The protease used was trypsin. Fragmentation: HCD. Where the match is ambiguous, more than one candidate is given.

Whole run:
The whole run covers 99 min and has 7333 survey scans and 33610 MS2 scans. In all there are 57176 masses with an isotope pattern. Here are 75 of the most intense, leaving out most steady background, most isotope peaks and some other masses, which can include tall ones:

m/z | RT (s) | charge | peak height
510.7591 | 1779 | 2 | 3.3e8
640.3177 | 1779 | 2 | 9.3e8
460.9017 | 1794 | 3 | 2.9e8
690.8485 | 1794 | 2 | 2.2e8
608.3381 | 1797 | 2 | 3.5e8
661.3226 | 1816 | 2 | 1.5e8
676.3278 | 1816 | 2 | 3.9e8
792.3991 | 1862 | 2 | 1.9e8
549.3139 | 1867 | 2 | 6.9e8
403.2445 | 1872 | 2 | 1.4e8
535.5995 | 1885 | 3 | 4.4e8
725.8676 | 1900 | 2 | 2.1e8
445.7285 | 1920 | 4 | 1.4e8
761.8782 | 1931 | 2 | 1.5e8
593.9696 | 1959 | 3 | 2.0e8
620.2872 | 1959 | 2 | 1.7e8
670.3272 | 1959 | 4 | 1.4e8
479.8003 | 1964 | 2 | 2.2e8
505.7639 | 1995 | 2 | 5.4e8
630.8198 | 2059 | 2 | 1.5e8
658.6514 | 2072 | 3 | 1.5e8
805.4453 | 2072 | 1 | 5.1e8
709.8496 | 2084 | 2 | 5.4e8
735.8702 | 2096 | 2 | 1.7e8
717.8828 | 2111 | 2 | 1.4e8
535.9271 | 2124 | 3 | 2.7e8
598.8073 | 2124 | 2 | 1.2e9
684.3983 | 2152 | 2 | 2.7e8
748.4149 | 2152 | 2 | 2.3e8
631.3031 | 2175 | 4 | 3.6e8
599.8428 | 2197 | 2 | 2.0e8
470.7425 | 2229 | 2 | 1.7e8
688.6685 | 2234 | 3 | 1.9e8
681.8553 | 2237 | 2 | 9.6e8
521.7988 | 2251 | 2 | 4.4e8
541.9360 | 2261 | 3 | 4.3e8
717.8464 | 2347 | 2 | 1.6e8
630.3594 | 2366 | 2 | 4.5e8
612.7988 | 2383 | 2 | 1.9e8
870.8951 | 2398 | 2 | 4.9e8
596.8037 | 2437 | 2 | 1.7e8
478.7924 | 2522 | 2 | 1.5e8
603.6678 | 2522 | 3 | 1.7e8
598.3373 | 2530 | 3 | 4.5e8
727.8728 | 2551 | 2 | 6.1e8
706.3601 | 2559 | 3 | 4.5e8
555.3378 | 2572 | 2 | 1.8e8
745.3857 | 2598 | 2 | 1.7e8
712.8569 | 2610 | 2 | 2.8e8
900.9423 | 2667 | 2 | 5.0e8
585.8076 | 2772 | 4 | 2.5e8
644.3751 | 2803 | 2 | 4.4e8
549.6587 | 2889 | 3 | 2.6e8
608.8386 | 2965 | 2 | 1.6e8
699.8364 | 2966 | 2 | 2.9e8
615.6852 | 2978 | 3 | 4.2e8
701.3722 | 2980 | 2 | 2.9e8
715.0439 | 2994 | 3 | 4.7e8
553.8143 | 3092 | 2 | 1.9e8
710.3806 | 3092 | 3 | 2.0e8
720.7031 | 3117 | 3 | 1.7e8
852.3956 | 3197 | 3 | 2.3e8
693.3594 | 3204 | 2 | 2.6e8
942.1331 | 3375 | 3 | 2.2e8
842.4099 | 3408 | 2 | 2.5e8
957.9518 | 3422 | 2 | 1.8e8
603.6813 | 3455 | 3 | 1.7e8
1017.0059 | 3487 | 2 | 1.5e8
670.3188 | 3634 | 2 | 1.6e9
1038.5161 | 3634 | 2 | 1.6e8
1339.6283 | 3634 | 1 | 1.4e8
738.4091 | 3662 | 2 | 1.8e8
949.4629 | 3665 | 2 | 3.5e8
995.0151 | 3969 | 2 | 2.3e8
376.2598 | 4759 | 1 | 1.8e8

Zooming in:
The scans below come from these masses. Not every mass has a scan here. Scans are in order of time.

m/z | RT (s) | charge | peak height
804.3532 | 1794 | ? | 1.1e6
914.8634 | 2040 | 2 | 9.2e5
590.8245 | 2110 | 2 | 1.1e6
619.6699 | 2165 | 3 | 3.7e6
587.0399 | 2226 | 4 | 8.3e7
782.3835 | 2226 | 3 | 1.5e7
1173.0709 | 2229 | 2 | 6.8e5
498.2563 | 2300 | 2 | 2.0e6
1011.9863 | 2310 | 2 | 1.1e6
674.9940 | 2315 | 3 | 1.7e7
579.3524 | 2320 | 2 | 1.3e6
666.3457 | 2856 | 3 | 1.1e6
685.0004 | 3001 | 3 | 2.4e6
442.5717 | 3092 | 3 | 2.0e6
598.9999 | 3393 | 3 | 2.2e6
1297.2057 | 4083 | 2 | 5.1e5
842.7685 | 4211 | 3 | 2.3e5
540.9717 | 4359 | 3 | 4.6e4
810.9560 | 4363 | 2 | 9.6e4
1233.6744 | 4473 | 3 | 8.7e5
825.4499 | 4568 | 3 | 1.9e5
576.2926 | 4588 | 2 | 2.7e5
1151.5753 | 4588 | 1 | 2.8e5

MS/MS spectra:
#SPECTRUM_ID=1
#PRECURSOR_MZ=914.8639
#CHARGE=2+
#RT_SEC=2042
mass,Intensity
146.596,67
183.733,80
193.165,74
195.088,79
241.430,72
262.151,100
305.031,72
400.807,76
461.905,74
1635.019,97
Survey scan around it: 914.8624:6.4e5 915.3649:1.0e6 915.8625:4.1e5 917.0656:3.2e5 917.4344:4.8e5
Candidate: HGDEDTNNMFSGFDSR [weak]
Marked peaks: {"262.151": "y2", "195.088": "b2"}

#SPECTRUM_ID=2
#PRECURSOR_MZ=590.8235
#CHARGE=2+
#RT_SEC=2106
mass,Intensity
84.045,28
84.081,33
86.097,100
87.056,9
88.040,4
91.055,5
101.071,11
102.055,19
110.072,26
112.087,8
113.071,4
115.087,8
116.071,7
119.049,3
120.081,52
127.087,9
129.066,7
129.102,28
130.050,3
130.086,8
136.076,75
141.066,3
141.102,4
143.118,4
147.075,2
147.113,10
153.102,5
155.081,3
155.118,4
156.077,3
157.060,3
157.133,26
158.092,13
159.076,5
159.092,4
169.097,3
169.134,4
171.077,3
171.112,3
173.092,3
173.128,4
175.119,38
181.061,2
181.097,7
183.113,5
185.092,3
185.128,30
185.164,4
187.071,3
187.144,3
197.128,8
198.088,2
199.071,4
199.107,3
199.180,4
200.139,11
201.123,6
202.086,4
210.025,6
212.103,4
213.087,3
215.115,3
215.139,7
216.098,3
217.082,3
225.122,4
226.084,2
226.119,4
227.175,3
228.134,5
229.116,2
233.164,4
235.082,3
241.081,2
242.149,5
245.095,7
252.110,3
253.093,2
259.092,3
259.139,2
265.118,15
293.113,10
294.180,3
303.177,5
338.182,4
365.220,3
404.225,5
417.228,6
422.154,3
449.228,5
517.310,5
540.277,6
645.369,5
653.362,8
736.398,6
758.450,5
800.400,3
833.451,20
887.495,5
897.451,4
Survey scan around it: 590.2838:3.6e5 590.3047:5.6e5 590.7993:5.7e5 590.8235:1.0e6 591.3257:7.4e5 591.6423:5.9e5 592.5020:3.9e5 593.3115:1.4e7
Candidate: ALVPM(ox)IYTTR [very strong]
Marked peaks: {"175.119": "y1", "540.277": "y4", "653.362": "y5", "800.400": "y6", "897.451": "y7", "449.228": "y7^2+", "185.128": "b2", "158.092": "y1-NH3", "259.139": "y2-NH3", "736.398": "y6-CH4SO", "833.451": "y7-CH4SO", "417.228": "y7-CH4SO^2+", "157.133": "a2", "86.097": "imm. L/I", "112.087": "imm. R-NH3", "136.076": "imm. Y"}

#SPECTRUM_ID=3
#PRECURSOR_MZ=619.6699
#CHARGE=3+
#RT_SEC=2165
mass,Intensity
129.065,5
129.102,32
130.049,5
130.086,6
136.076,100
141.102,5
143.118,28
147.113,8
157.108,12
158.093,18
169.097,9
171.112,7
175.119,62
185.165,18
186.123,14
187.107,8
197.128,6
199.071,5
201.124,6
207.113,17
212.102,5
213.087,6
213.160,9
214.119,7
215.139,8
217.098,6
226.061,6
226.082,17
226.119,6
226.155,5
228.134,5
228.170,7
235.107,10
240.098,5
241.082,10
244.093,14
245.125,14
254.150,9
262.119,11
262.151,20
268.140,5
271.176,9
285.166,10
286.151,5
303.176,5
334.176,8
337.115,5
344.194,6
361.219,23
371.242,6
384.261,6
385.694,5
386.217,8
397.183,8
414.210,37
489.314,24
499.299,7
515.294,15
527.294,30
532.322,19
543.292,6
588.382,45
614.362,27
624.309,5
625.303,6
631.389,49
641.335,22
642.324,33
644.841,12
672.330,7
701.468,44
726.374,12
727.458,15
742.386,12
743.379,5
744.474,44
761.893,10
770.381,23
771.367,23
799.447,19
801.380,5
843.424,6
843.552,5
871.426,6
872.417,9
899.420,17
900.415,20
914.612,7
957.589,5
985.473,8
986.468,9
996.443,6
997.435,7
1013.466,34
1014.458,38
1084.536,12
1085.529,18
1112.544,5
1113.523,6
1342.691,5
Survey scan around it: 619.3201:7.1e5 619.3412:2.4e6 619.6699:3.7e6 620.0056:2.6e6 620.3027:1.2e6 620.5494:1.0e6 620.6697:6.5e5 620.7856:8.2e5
Candidate: unidentified

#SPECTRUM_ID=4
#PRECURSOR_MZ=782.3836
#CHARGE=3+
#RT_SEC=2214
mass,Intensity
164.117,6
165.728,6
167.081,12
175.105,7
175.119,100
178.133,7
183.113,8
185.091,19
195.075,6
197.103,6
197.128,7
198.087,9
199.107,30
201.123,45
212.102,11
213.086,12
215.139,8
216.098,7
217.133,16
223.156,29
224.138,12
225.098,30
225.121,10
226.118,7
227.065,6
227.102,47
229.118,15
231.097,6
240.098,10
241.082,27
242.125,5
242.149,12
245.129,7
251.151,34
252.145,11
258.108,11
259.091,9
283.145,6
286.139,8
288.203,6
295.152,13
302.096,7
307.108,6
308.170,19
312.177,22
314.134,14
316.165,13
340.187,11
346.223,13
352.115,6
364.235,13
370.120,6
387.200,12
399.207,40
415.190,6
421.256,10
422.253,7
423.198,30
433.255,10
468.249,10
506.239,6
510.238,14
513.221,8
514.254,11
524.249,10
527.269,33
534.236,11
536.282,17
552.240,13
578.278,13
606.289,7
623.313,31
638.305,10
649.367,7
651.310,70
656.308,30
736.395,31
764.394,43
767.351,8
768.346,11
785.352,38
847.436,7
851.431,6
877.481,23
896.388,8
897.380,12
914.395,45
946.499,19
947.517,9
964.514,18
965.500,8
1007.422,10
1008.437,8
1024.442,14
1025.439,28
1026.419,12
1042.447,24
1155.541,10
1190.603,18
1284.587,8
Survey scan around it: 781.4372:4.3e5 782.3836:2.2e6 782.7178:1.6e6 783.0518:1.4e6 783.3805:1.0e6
Candidate: VEDGLHIISPELQEEEQSHR [very strong]
Marked peaks: {"175.119": "y1", "312.177": "y2", "399.207": "y3", "527.269": "y4", "656.308": "y5", "785.352": "y6", "914.395": "y7", "1042.447": "y8", "1155.541": "y9", "578.278": "y9^2+", "1284.587": "y10", "229.118": "b2", "514.254": "b5", "651.310": "b6", "764.394": "b7", "877.481": "b8", "964.514": "b9", "1190.603": "b11", "295.152": "y2-NH3", "510.238": "y4-NH3", "638.305": "y5-H2O", "767.351": "y6-H2O", "896.388": "y7-H2O", "897.380": "y7-NH3", "1024.442": "y8-H2O", "1025.439": "y8-NH3", "513.221": "y8-NH3^2+", "946.499": "b9-H2O", "201.123": "a2", "623.313": "a6", "736.395": "a7", "167.081": "int. SP-H2O", "185.091": "int. SP", "197.103": "int. SH-CO", "198.087": "int. QS-H2O", "199.107": "int. PE-CO", "216.098": "int. QS", "223.156": "int. LH-CO", "225.098": "int. SH", "227.102": "int. PE", "231.097": "int. EE-CO", "240.098": "int. QE-H2O", "241.082": "int. EE-H2O", "242.149": "int. LQ", "251.151": "int. LH", "258.108": "int. QE", "259.091": "int. EE", "286.139": "int. DGL", "302.096": "int. EDG", "308.170": "int. GLH", "314.134": "int. SPE", "340.187": "int. PEL", "364.235": "int. LHI", "421.256": "int. GLHI", "423.198": "int. DGLH"}

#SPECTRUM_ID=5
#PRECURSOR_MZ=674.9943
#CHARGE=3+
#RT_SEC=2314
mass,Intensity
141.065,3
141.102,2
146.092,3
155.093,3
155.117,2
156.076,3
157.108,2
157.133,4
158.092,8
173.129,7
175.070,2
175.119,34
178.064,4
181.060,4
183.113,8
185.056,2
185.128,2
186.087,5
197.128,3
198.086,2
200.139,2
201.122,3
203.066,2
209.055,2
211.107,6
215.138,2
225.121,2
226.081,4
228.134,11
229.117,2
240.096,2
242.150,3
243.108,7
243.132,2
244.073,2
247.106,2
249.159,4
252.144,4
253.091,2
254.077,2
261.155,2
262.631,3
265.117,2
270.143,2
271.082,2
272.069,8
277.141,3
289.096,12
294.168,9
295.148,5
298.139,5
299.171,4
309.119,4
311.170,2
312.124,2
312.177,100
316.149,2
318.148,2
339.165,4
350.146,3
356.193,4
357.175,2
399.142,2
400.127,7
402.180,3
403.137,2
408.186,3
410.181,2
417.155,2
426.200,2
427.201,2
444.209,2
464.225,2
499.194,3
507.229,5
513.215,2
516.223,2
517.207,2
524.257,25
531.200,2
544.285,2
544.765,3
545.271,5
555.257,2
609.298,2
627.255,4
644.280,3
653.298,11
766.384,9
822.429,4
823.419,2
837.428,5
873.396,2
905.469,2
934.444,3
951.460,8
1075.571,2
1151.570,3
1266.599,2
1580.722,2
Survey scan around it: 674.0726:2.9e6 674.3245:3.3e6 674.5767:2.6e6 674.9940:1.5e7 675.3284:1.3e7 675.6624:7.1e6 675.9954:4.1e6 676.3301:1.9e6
Candidate: LNQC(cam)QLDSINALEPDHR [very strong]
Marked peaks: {"175.119": "y1", "312.177": "y2", "427.201": "y3", "524.257": "y4", "262.631": "y4^2+", "653.298": "y5", "766.384": "y6", "837.428": "y7", "951.460": "y8", "1151.570": "y10", "1266.599": "y11", "228.134": "b2", "356.193": "b3", "516.223": "b4", "644.280": "b5", "157.108": "y1-H2O", "158.092": "y1-NH3", "294.168": "y2-H2O", "295.148": "y2-NH3", "410.181": "y3-NH3", "507.229": "y4-NH3", "318.148": "y5-H2O^2+", "934.444": "y8-NH3", "211.107": "b2-NH3", "339.165": "b3-NH3", "499.194": "b4-NH3", "627.255": "b5-NH3", "200.139": "a2", "157.133": "int. AL-CO", "173.129": "int. SI-CO", "175.070": "int. DS-CO", "183.113": "int. SI-H2O", "185.056": "int. DS-H2O", "185.128": "int. AL", "186.087": "int. NA", "201.122": "int. SI", "203.066": "int. DS", "215.138": "int. LE-CO", "225.121": "int. LE-H2O", "229.117": "int. LD", "242.150": "int. QL", "243.108": "int. NQ", "243.132": "int. LE", "253.091": "int. DH", "289.096": "int. QC(cam)", "298.139": "int. LDS-H2O", "299.171": "int. INA", "316.149": "int. LDS", "350.146": "int. PDH", "357.175": "int. QLD", "402.180": "int. C(cam)QL", "403.137": "int. NQC(cam)", "417.155": "int. QC(cam)Q", "444.209": "int. QLDS", "517.207": "int. C(cam)QLD", "531.200": "int. NQC(cam)Q"}

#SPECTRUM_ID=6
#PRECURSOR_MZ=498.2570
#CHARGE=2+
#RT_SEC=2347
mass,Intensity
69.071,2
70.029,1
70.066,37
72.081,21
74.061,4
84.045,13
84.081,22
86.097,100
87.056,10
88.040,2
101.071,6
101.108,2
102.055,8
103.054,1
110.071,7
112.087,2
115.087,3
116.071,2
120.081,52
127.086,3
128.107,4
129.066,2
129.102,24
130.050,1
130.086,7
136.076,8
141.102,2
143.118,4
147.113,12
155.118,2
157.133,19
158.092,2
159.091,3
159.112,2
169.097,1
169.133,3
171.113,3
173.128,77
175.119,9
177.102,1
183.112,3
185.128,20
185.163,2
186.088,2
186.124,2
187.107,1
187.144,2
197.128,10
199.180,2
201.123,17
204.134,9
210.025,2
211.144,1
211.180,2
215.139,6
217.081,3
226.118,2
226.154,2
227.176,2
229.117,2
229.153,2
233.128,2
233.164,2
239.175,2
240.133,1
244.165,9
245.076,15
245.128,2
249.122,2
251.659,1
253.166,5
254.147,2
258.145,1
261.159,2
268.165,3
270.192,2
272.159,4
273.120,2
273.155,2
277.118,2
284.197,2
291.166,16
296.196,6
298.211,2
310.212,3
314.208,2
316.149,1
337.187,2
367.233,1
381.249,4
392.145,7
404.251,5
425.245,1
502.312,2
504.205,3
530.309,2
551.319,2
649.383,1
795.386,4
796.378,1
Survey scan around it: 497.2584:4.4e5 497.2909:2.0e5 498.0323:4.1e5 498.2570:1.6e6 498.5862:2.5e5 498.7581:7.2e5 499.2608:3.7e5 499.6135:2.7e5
Candidate: SLDEFLSGK [very strong]
Marked peaks: {"147.113": "y1", "204.134": "y2", "291.166": "y3", "404.251": "y4", "551.319": "y5", "795.386": "y7", "201.123": "b2", "316.149": "b3", "129.102": "y1-H2O", "130.086": "y1-NH3", "186.124": "y2-H2O", "187.107": "y2-NH3", "273.155": "y3-H2O", "183.112": "b2-H2O", "173.128": "a2", "217.081": "int. DE-CO", "229.117": "int. LD", "233.164": "int. FL-CO", "240.133": "int. LSG-H2O", "245.076": "int. DE", "249.122": "int. EF-CO", "258.145": "int. LSG", "261.159": "int. FL", "277.118": "int. EF", "392.145": "int. DEF", "84.045": "imm. E-H2O", "84.081": "imm. K-NH3", "86.097": "imm. L/I", "88.040": "imm. D", "101.108": "imm. K", "102.055": "imm. E", "120.081": "imm. F"}

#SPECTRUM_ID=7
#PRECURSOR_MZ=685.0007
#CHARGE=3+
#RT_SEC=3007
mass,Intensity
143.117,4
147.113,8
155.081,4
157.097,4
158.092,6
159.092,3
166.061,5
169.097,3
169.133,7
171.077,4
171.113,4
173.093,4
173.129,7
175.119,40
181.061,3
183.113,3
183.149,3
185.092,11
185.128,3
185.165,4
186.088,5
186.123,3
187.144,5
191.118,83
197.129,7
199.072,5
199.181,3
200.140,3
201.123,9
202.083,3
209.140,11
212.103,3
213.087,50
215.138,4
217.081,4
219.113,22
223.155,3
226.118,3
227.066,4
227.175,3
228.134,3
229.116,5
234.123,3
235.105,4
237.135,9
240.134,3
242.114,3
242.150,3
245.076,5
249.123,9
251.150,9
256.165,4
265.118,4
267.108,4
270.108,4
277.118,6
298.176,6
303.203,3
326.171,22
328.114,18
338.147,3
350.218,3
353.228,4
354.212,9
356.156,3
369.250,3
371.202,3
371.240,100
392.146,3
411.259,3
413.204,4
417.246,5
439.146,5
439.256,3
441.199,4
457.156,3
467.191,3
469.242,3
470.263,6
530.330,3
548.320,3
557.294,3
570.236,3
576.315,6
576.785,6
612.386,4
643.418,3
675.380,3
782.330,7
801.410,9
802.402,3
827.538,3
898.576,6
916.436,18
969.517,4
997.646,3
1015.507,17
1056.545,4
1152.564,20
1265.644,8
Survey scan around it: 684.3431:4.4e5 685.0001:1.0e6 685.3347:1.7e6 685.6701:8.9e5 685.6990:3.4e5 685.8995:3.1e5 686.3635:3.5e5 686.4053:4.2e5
Candidate: AFEDPDIIHVDDTVDPVR [strong]
Marked peaks: {"175.119": "y1", "371.240": "y3", "186.123": "y3^2+", "801.410": "y7", "916.436": "y8", "1015.507": "y9", "1152.564": "y10", "576.785": "y10^2+", "1265.644": "y11", "219.113": "b2", "158.092": "y1-NH3", "353.228": "y3-H2O", "354.212": "y3-NH3", "469.242": "y4-NH3", "191.118": "a2", "169.133": "int. PV-CO", "173.129": "int. TV-CO", "183.113": "int. TV-H2O", "185.092": "int. DP-CO", "197.129": "int. PV", "199.072": "int. DT-H2O", "199.181": "int. II-CO", "201.123": "int. TV", "209.140": "int. HV-CO", "213.087": "int. DP", "217.081": "int. DT", "223.155": "int. IH-CO", "227.066": "int. ED-H2O", "227.175": "int. II", "229.116": "int. DI", "237.135": "int. HV", "245.076": "int. ED", "249.123": "int. FE-CO", "251.150": "int. IH", "277.118": "int. FE", "326.171": "int. PDI", "328.114": "int. DPD", "350.218": "int. IHV", "392.146": "int. FED", "413.204": "int. TVDP", "439.256": "int. PDII", "441.199": "int. DPDI", "457.156": "int. EDPD", "467.191": "int. HVDD", "576.315": "int. PDIIH", "675.380": "int. PDIIHV"}

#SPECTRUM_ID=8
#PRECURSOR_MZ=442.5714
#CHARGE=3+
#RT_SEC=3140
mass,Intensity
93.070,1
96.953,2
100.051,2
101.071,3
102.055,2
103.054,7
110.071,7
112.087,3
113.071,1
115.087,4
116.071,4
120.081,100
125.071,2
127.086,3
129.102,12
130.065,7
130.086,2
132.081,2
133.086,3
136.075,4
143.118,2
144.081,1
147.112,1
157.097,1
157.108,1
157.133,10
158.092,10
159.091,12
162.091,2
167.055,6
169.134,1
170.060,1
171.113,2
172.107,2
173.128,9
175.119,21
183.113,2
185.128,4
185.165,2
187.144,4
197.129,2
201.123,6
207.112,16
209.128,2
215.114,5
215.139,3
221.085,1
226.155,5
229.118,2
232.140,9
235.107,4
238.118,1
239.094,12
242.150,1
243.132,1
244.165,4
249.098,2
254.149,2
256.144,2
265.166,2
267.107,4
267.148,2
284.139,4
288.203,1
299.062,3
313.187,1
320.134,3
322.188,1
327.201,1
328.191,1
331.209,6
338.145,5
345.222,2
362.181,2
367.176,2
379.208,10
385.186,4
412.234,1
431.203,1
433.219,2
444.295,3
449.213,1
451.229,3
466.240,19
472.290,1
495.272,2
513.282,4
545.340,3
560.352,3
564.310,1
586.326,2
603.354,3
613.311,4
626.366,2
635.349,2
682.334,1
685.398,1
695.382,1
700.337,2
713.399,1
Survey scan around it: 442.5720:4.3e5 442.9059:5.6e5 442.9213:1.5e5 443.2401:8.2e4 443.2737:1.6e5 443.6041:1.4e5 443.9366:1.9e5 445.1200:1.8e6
Candidate: KPWTLSFSFGR [very strong]
Marked peaks: {"175.119": "y1", "232.140": "y2", "379.208": "y3", "466.240": "y4", "613.311": "y5", "700.337": "y6", "226.155": "b2", "412.234": "b3", "513.282": "b4", "626.366": "b5", "713.399": "b6", "157.108": "y1-H2O", "158.092": "y1-NH3", "215.114": "y2-NH3", "362.181": "y3-NH3", "449.213": "y4-NH3", "682.334": "y6-H2O", "209.128": "b2-NH3", "495.272": "b4-H2O", "695.382": "b6-H2O", "685.398": "a6", "173.128": "int. LS-CO", "183.113": "int. LS-H2O", "187.144": "int. TL-CO", "197.129": "int. TL-H2O", "201.123": "int. LS", "207.112": "int. SF-CO", "215.139": "int. TL", "235.107": "int. SF", "256.144": "int. PW-CO", "284.139": "int. PW", "367.176": "int. PWT-H2O", "385.186": "int. PWT", "112.087": "imm. R-NH3", "120.081": "imm. F", "159.091": "imm. W"}

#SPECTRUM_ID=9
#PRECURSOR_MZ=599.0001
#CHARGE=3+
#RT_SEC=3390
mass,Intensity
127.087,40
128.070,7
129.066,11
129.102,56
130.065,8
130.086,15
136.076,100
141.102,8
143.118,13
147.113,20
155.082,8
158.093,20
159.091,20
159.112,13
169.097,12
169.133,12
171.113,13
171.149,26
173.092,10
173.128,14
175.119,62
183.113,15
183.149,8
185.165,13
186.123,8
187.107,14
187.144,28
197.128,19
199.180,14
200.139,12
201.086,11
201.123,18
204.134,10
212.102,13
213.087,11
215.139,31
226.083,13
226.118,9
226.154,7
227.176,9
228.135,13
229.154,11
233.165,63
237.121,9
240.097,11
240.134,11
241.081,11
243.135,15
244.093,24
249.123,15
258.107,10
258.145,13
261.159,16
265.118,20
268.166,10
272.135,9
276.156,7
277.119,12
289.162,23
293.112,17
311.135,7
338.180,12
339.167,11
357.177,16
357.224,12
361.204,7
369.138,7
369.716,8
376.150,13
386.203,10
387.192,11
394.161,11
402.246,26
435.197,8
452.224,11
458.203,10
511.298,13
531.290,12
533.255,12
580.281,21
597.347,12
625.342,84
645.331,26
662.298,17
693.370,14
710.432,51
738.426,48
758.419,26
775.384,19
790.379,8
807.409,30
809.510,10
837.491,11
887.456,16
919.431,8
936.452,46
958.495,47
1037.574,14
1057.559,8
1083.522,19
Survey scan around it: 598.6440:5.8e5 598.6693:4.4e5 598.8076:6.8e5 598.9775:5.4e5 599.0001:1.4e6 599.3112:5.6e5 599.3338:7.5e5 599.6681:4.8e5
Candidate: RLSPGNLVAELNEIGGR [very strong]
Marked peaks: {"175.119": "y1", "289.162": "y3", "402.246": "y4", "531.290": "y5", "645.331": "y6", "758.419": "y7", "887.456": "y8", "958.495": "y9", "1057.559": "y10", "357.224": "b3", "511.298": "b5", "625.342": "b6", "738.426": "b7", "369.716": "b7^2+", "837.491": "b8", "1037.574": "b10", "158.093": "y1-NH3", "272.135": "y3-NH3", "127.087": "b2-NH3^2+", "361.204": "b7-NH3^2+", "597.347": "a6", "710.432": "a7", "228.135": "int. IGG", "339.167": "int. ELN-H2O", "357.177": "int. ELN"}
Looks chimeric with: IFENLQNYR (2+), giving b2 261.159, y2 338.180, y3 452.224, y4 580.281, y5 693.370, y6 807.409, y7 936.452, y8 1083.522

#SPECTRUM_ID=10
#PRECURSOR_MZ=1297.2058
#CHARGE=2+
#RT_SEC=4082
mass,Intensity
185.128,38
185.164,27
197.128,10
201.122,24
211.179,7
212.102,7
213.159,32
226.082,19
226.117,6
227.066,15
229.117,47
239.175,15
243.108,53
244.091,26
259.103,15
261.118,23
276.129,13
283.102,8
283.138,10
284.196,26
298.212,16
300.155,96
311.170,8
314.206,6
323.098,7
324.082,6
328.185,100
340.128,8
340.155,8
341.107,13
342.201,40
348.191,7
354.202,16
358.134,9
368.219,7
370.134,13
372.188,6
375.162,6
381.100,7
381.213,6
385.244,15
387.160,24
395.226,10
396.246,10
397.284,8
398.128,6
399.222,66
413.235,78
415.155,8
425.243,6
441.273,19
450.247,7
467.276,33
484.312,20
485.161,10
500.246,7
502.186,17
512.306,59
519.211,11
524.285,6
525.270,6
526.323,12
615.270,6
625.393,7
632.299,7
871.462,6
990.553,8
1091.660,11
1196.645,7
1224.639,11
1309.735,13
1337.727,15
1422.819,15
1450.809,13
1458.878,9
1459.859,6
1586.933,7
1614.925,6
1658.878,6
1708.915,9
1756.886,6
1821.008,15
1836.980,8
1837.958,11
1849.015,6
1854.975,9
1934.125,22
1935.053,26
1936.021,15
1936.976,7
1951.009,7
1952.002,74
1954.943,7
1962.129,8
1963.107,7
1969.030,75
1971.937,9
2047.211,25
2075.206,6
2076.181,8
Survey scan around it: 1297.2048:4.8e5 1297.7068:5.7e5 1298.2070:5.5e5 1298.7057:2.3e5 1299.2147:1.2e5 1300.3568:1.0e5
Candidate: VLDLAIPVNRPGQIQSFLLSGNQN [weak]; VLDLAIPVNRPGQLQSFLLSGNQN [weak]
Marked peaks under the best match: {"261.118": "y2", "375.162": "y3", "519.211": "y5", "632.299": "y6", "1658.878": "y15", "1969.030": "y18", "213.159": "b2", "328.185": "b3", "441.273": "b4", "512.306": "b5", "625.393": "b6", "1091.660": "b10", "1614.925": "b15", "1849.015": "b17", "1962.129": "b18", "2075.206": "b19", "243.108": "y2-H2O", "244.091": "y2-NH3", "358.134": "y3-NH3", "415.155": "y4-NH3", "502.186": "y5-NH3", "615.270": "y6-NH3", "1854.975": "y17-NH3", "1951.009": "y18-H2O", "1952.002": "y18-NH3", "185.164": "a2", "484.312": "a5", "1586.933": "a15", "1934.125": "a18", "2047.211": "a19", "259.103": "int. SGN", "283.138": "int. PGQ", "298.212": "int. LAI", "300.155": "int. DLA", "311.170": "int. PVN", "314.206": "int. LLS", "342.201": "int. LDL", "348.191": "int. SFL", "372.188": "int. LSGN", "387.160": "int. SGNQ", "524.285": "int. PGQIQ"}

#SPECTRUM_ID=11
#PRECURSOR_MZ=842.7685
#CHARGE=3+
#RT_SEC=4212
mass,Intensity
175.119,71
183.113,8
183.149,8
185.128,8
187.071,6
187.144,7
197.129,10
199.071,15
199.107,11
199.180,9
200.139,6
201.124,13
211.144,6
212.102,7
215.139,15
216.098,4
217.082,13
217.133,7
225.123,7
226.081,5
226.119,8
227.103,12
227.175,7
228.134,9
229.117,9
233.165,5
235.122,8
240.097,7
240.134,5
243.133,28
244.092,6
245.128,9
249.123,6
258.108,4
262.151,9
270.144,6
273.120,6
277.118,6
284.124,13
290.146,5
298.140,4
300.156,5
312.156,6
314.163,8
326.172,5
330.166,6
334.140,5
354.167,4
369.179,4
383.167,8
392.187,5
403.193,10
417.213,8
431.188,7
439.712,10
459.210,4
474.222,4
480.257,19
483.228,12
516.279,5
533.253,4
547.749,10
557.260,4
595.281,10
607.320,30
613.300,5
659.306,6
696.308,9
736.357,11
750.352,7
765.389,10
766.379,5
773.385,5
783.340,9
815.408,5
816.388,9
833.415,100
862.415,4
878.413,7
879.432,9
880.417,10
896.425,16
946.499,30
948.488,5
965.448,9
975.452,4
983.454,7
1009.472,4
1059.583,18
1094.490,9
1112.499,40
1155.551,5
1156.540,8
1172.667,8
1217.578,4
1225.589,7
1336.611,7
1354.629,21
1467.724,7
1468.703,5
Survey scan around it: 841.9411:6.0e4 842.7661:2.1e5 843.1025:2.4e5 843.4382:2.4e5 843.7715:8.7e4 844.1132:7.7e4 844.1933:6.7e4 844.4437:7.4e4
Candidate: HPPSNYSLSELELLLPEGFLDR [very strong]
Marked peaks: {"175.119": "y1", "290.146": "y2", "607.320": "y5", "736.357": "y6", "833.415": "y7", "417.213": "y7^2+", "946.499": "y8", "1059.583": "y9", "1172.667": "y10", "235.122": "b2", "533.253": "b5", "696.308": "b6", "783.340": "b7", "896.425": "b8", "983.454": "b9", "1112.499": "b10", "1225.589": "b11", "613.300": "b11^2+", "1354.629": "b12", "1467.724": "b13", "273.120": "y2-NH3", "815.408": "y7-H2O", "816.388": "y7-NH3", "314.163": "b3-H2O", "383.167": "b7-H2O^2+", "878.413": "b8-H2O", "439.712": "b8-H2O^2+", "965.448": "b9-H2O", "483.228": "b9-H2O^2+", "1094.490": "b10-H2O", "547.749": "b10-H2O^2+", "1336.611": "b12-H2O", "183.113": "int. SL-H2O", "183.149": "int. LP-CO", "187.071": "int. EG", "199.071": "int. SE-H2O", "199.107": "int. PE-CO", "199.180": "int. LL-CO", "201.124": "int. SL", "211.144": "int. LP", "215.139": "int. EL-CO", "217.082": "int. SE", "225.123": "int. EL-H2O", "227.103": "int. PE", "227.175": "int. LL", "229.117": "int. LD", "243.133": "int. EL", "284.124": "int. PEG", "312.156": "int. LSE-H2O", "330.166": "int. LSE", "334.140": "int. EGF", "459.210": "int. SELE", "659.306": "int. PEGFLD"}

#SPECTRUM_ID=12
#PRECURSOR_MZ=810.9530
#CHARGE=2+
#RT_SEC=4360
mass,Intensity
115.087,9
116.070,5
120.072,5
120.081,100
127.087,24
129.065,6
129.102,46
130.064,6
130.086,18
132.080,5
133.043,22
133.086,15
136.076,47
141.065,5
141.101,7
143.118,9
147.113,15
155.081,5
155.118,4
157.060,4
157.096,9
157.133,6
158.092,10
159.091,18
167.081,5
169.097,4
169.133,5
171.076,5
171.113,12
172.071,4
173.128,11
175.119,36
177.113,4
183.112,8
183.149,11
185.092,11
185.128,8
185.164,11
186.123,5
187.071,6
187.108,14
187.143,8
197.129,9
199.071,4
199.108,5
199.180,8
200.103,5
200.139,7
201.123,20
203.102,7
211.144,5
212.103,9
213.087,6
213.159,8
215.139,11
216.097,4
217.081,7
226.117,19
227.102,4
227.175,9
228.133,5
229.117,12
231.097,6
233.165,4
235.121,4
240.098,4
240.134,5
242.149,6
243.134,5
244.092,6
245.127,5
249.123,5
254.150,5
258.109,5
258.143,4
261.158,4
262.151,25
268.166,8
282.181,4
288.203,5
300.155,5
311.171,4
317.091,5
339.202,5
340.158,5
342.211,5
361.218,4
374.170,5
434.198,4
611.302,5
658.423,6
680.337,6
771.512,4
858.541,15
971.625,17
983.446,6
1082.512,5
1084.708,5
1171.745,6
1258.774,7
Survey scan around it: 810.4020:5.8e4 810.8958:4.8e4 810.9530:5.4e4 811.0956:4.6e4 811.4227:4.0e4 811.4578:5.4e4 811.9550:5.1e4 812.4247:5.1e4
Candidate: TTC(cam)SSILSILLASVR [strong]
Marked peaks: {"175.119": "y1", "361.218": "y3", "658.423": "y6", "771.512": "y7", "858.541": "y8", "971.625": "y9", "1084.708": "y10", "1171.745": "y11", "1258.774": "y12", "203.102": "b2", "158.092": "y1-NH3", "185.092": "b2-H2O", "133.043": "imm. C(cam)"}

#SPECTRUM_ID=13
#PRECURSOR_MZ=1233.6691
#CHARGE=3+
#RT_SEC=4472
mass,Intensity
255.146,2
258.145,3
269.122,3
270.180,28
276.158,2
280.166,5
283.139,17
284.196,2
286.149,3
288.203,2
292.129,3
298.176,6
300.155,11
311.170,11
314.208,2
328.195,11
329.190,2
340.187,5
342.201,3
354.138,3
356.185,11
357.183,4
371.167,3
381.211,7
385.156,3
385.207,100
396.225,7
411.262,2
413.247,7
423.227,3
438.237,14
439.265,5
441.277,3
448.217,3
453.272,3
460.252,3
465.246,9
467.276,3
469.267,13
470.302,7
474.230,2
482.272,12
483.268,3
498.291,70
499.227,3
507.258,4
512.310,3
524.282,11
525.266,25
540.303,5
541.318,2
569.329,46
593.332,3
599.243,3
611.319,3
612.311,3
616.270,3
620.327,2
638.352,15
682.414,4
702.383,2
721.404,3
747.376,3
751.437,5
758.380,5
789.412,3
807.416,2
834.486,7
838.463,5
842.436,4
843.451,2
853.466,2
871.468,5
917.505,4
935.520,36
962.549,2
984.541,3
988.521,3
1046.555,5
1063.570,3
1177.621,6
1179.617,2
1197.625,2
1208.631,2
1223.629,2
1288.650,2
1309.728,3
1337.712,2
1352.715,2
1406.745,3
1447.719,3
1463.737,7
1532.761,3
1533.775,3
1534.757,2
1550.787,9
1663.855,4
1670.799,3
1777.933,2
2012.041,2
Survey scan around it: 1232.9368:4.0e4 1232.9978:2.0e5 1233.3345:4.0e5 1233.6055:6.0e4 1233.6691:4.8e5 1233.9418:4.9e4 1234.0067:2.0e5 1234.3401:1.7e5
Candidate: (cam)-VLDLALPVNRPGQLQSFLLSGSQNQQSILSGFSK [weak]
Marked peaks: {"381.211": "y3", "438.237": "y4", "525.266": "y5", "638.352": "y6", "751.437": "y7", "838.463": "y8", "1208.631": "y11", "270.180": "b2", "385.207": "b3", "498.291": "b4", "569.329": "b5", "682.414": "b6", "507.258": "y5-H2O", "311.170": "y6-NH3^2+", "1463.737": "y14-NH3", "1663.855": "y16-NH3", "871.468": "b16-NH3^2+", "258.145": "int. LSG", "283.139": "int. PGQ", "292.129": "int. SGF", "300.155": "int. DLA", "314.208": "int. LLS", "342.201": "int. LDL", "371.167": "int. QNQ", "396.225": "int. PGQL", "499.227": "int. QNQQ", "524.282": "int. PGQLQ"}

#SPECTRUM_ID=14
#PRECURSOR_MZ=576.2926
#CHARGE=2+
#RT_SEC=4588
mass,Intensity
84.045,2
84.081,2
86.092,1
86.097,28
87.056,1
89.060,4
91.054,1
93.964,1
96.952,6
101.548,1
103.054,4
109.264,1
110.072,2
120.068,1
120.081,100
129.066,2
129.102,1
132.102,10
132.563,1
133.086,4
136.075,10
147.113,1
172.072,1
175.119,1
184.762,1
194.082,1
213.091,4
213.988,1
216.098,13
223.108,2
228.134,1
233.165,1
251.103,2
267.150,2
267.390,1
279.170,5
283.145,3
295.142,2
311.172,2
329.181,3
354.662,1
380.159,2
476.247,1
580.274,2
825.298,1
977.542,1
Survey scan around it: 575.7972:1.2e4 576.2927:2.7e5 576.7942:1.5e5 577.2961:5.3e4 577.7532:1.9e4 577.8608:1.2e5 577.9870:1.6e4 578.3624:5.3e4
Candidate: TNIFSYFFL [strong]
Marked peaks: {"132.102": "y1", "279.170": "y2", "216.098": "b2", "329.181": "b3", "476.247": "b4", "311.172": "b3-H2O", "223.108": "int. SY-CO", "228.134": "int. NI", "251.103": "int. SY", "267.150": "int. FF-CO", "295.142": "int. FF", "86.097": "imm. L/I", "87.056": "imm. N", "120.081": "imm. F", "136.075": "imm. Y"}

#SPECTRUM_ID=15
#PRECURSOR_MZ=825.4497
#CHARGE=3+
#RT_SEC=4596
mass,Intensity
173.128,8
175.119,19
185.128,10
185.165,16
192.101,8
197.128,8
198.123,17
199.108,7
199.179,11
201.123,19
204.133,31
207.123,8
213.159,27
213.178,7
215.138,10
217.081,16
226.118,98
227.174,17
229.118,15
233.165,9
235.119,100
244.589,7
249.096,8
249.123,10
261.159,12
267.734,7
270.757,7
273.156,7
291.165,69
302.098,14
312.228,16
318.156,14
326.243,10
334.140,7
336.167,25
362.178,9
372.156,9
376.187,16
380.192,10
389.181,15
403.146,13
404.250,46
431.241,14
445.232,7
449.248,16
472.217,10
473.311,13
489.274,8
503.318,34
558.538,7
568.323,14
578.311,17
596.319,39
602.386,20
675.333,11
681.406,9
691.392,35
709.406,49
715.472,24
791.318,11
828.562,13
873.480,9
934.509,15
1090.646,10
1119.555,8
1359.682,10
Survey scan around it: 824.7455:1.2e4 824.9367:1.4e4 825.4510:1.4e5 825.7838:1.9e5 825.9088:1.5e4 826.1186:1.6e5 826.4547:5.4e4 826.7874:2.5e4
Candidate: PHTLFLPQYTDADFILVVLSGK [weak]; PHTIFLPQYTDADFILVVLSGK [weak]
Marked peaks under the best match: {"204.133": "y2", "291.165": "y3", "404.250": "y4", "503.318": "y5", "602.386": "y6", "715.472": "y7", "828.562": "y8", "1090.646": "y10", "235.119": "b2", "336.167": "b3", "449.248": "b4", "596.319": "b5", "709.406": "b6", "934.509": "b8", "273.156": "y3-H2O", "318.156": "b3-H2O", "431.241": "b4-H2O", "578.311": "b5-H2O", "691.392": "b6-H2O", "207.123": "a2", "568.323": "a5", "681.406": "a6", "173.128": "int. LS-CO", "185.165": "int. LV-CO", "197.128": "int. TL-H2O", "198.123": "int. PQ-CO", "199.179": "int. IL-CO", "201.123": "int. LS", "213.159": "int. LV", "215.138": "int. TL", "217.081": "int. TD", "226.118": "int. PQ", "227.174": "int. IL", "233.165": "int. LF-CO", "261.159": "int. LF", "302.098": "int. DAD", "312.228": "int. LVV", "326.243": "int. ILV", "334.140": "int. ADF", "376.187": "int. DFI", "389.181": "int. PQY", "403.146": "int. TDAD", "473.311": "int. FILV", "489.274": "int. DFIL"}

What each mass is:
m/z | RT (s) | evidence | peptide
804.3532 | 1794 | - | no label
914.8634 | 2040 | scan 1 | HGDEDTNNMFSGFDSR (uncertain)
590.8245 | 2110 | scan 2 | ALVPM(ox)IYTTR
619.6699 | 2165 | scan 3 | no label
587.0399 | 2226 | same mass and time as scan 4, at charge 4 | VEDGLHIISPELQEEEQSHR
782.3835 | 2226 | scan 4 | VEDGLHIISPELQEEEQSHR
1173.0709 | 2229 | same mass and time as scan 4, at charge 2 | VEDGLHIISPELQEEEQSHR
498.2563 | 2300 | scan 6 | SLDEFLSGK
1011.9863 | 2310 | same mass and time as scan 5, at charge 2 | LNQC(cam)QLDSINALEPDHR
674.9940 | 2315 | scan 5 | LNQC(cam)QLDSINALEPDHR
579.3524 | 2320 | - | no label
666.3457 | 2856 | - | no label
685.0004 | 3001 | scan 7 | AFEDPDIIHVDDTVDPVR
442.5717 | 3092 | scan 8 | KPWTLSFSFGR
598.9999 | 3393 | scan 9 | RLSPGNLVAELNEIGGR
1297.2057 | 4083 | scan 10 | VLDLAIPVNRPGQIQSFLLSGNQN (I or L uncertain)
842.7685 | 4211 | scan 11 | HPPSNYSLSELELLLPEGFLDR
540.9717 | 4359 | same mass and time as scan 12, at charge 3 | TTC(cam)SSILSILLASVR
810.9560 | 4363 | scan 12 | TTC(cam)SSILSILLASVR
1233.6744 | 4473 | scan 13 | (cam)-VLDLALPVNRPGQLQSFLLSGSQNQQSILSGFSK (only a guess)
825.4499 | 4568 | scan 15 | PHTLFLPQYTDADFILVVLSGK (I or L uncertain)
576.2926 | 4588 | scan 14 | TNIFSYFFL
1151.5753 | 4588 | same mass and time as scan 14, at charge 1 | TNIFSYFFL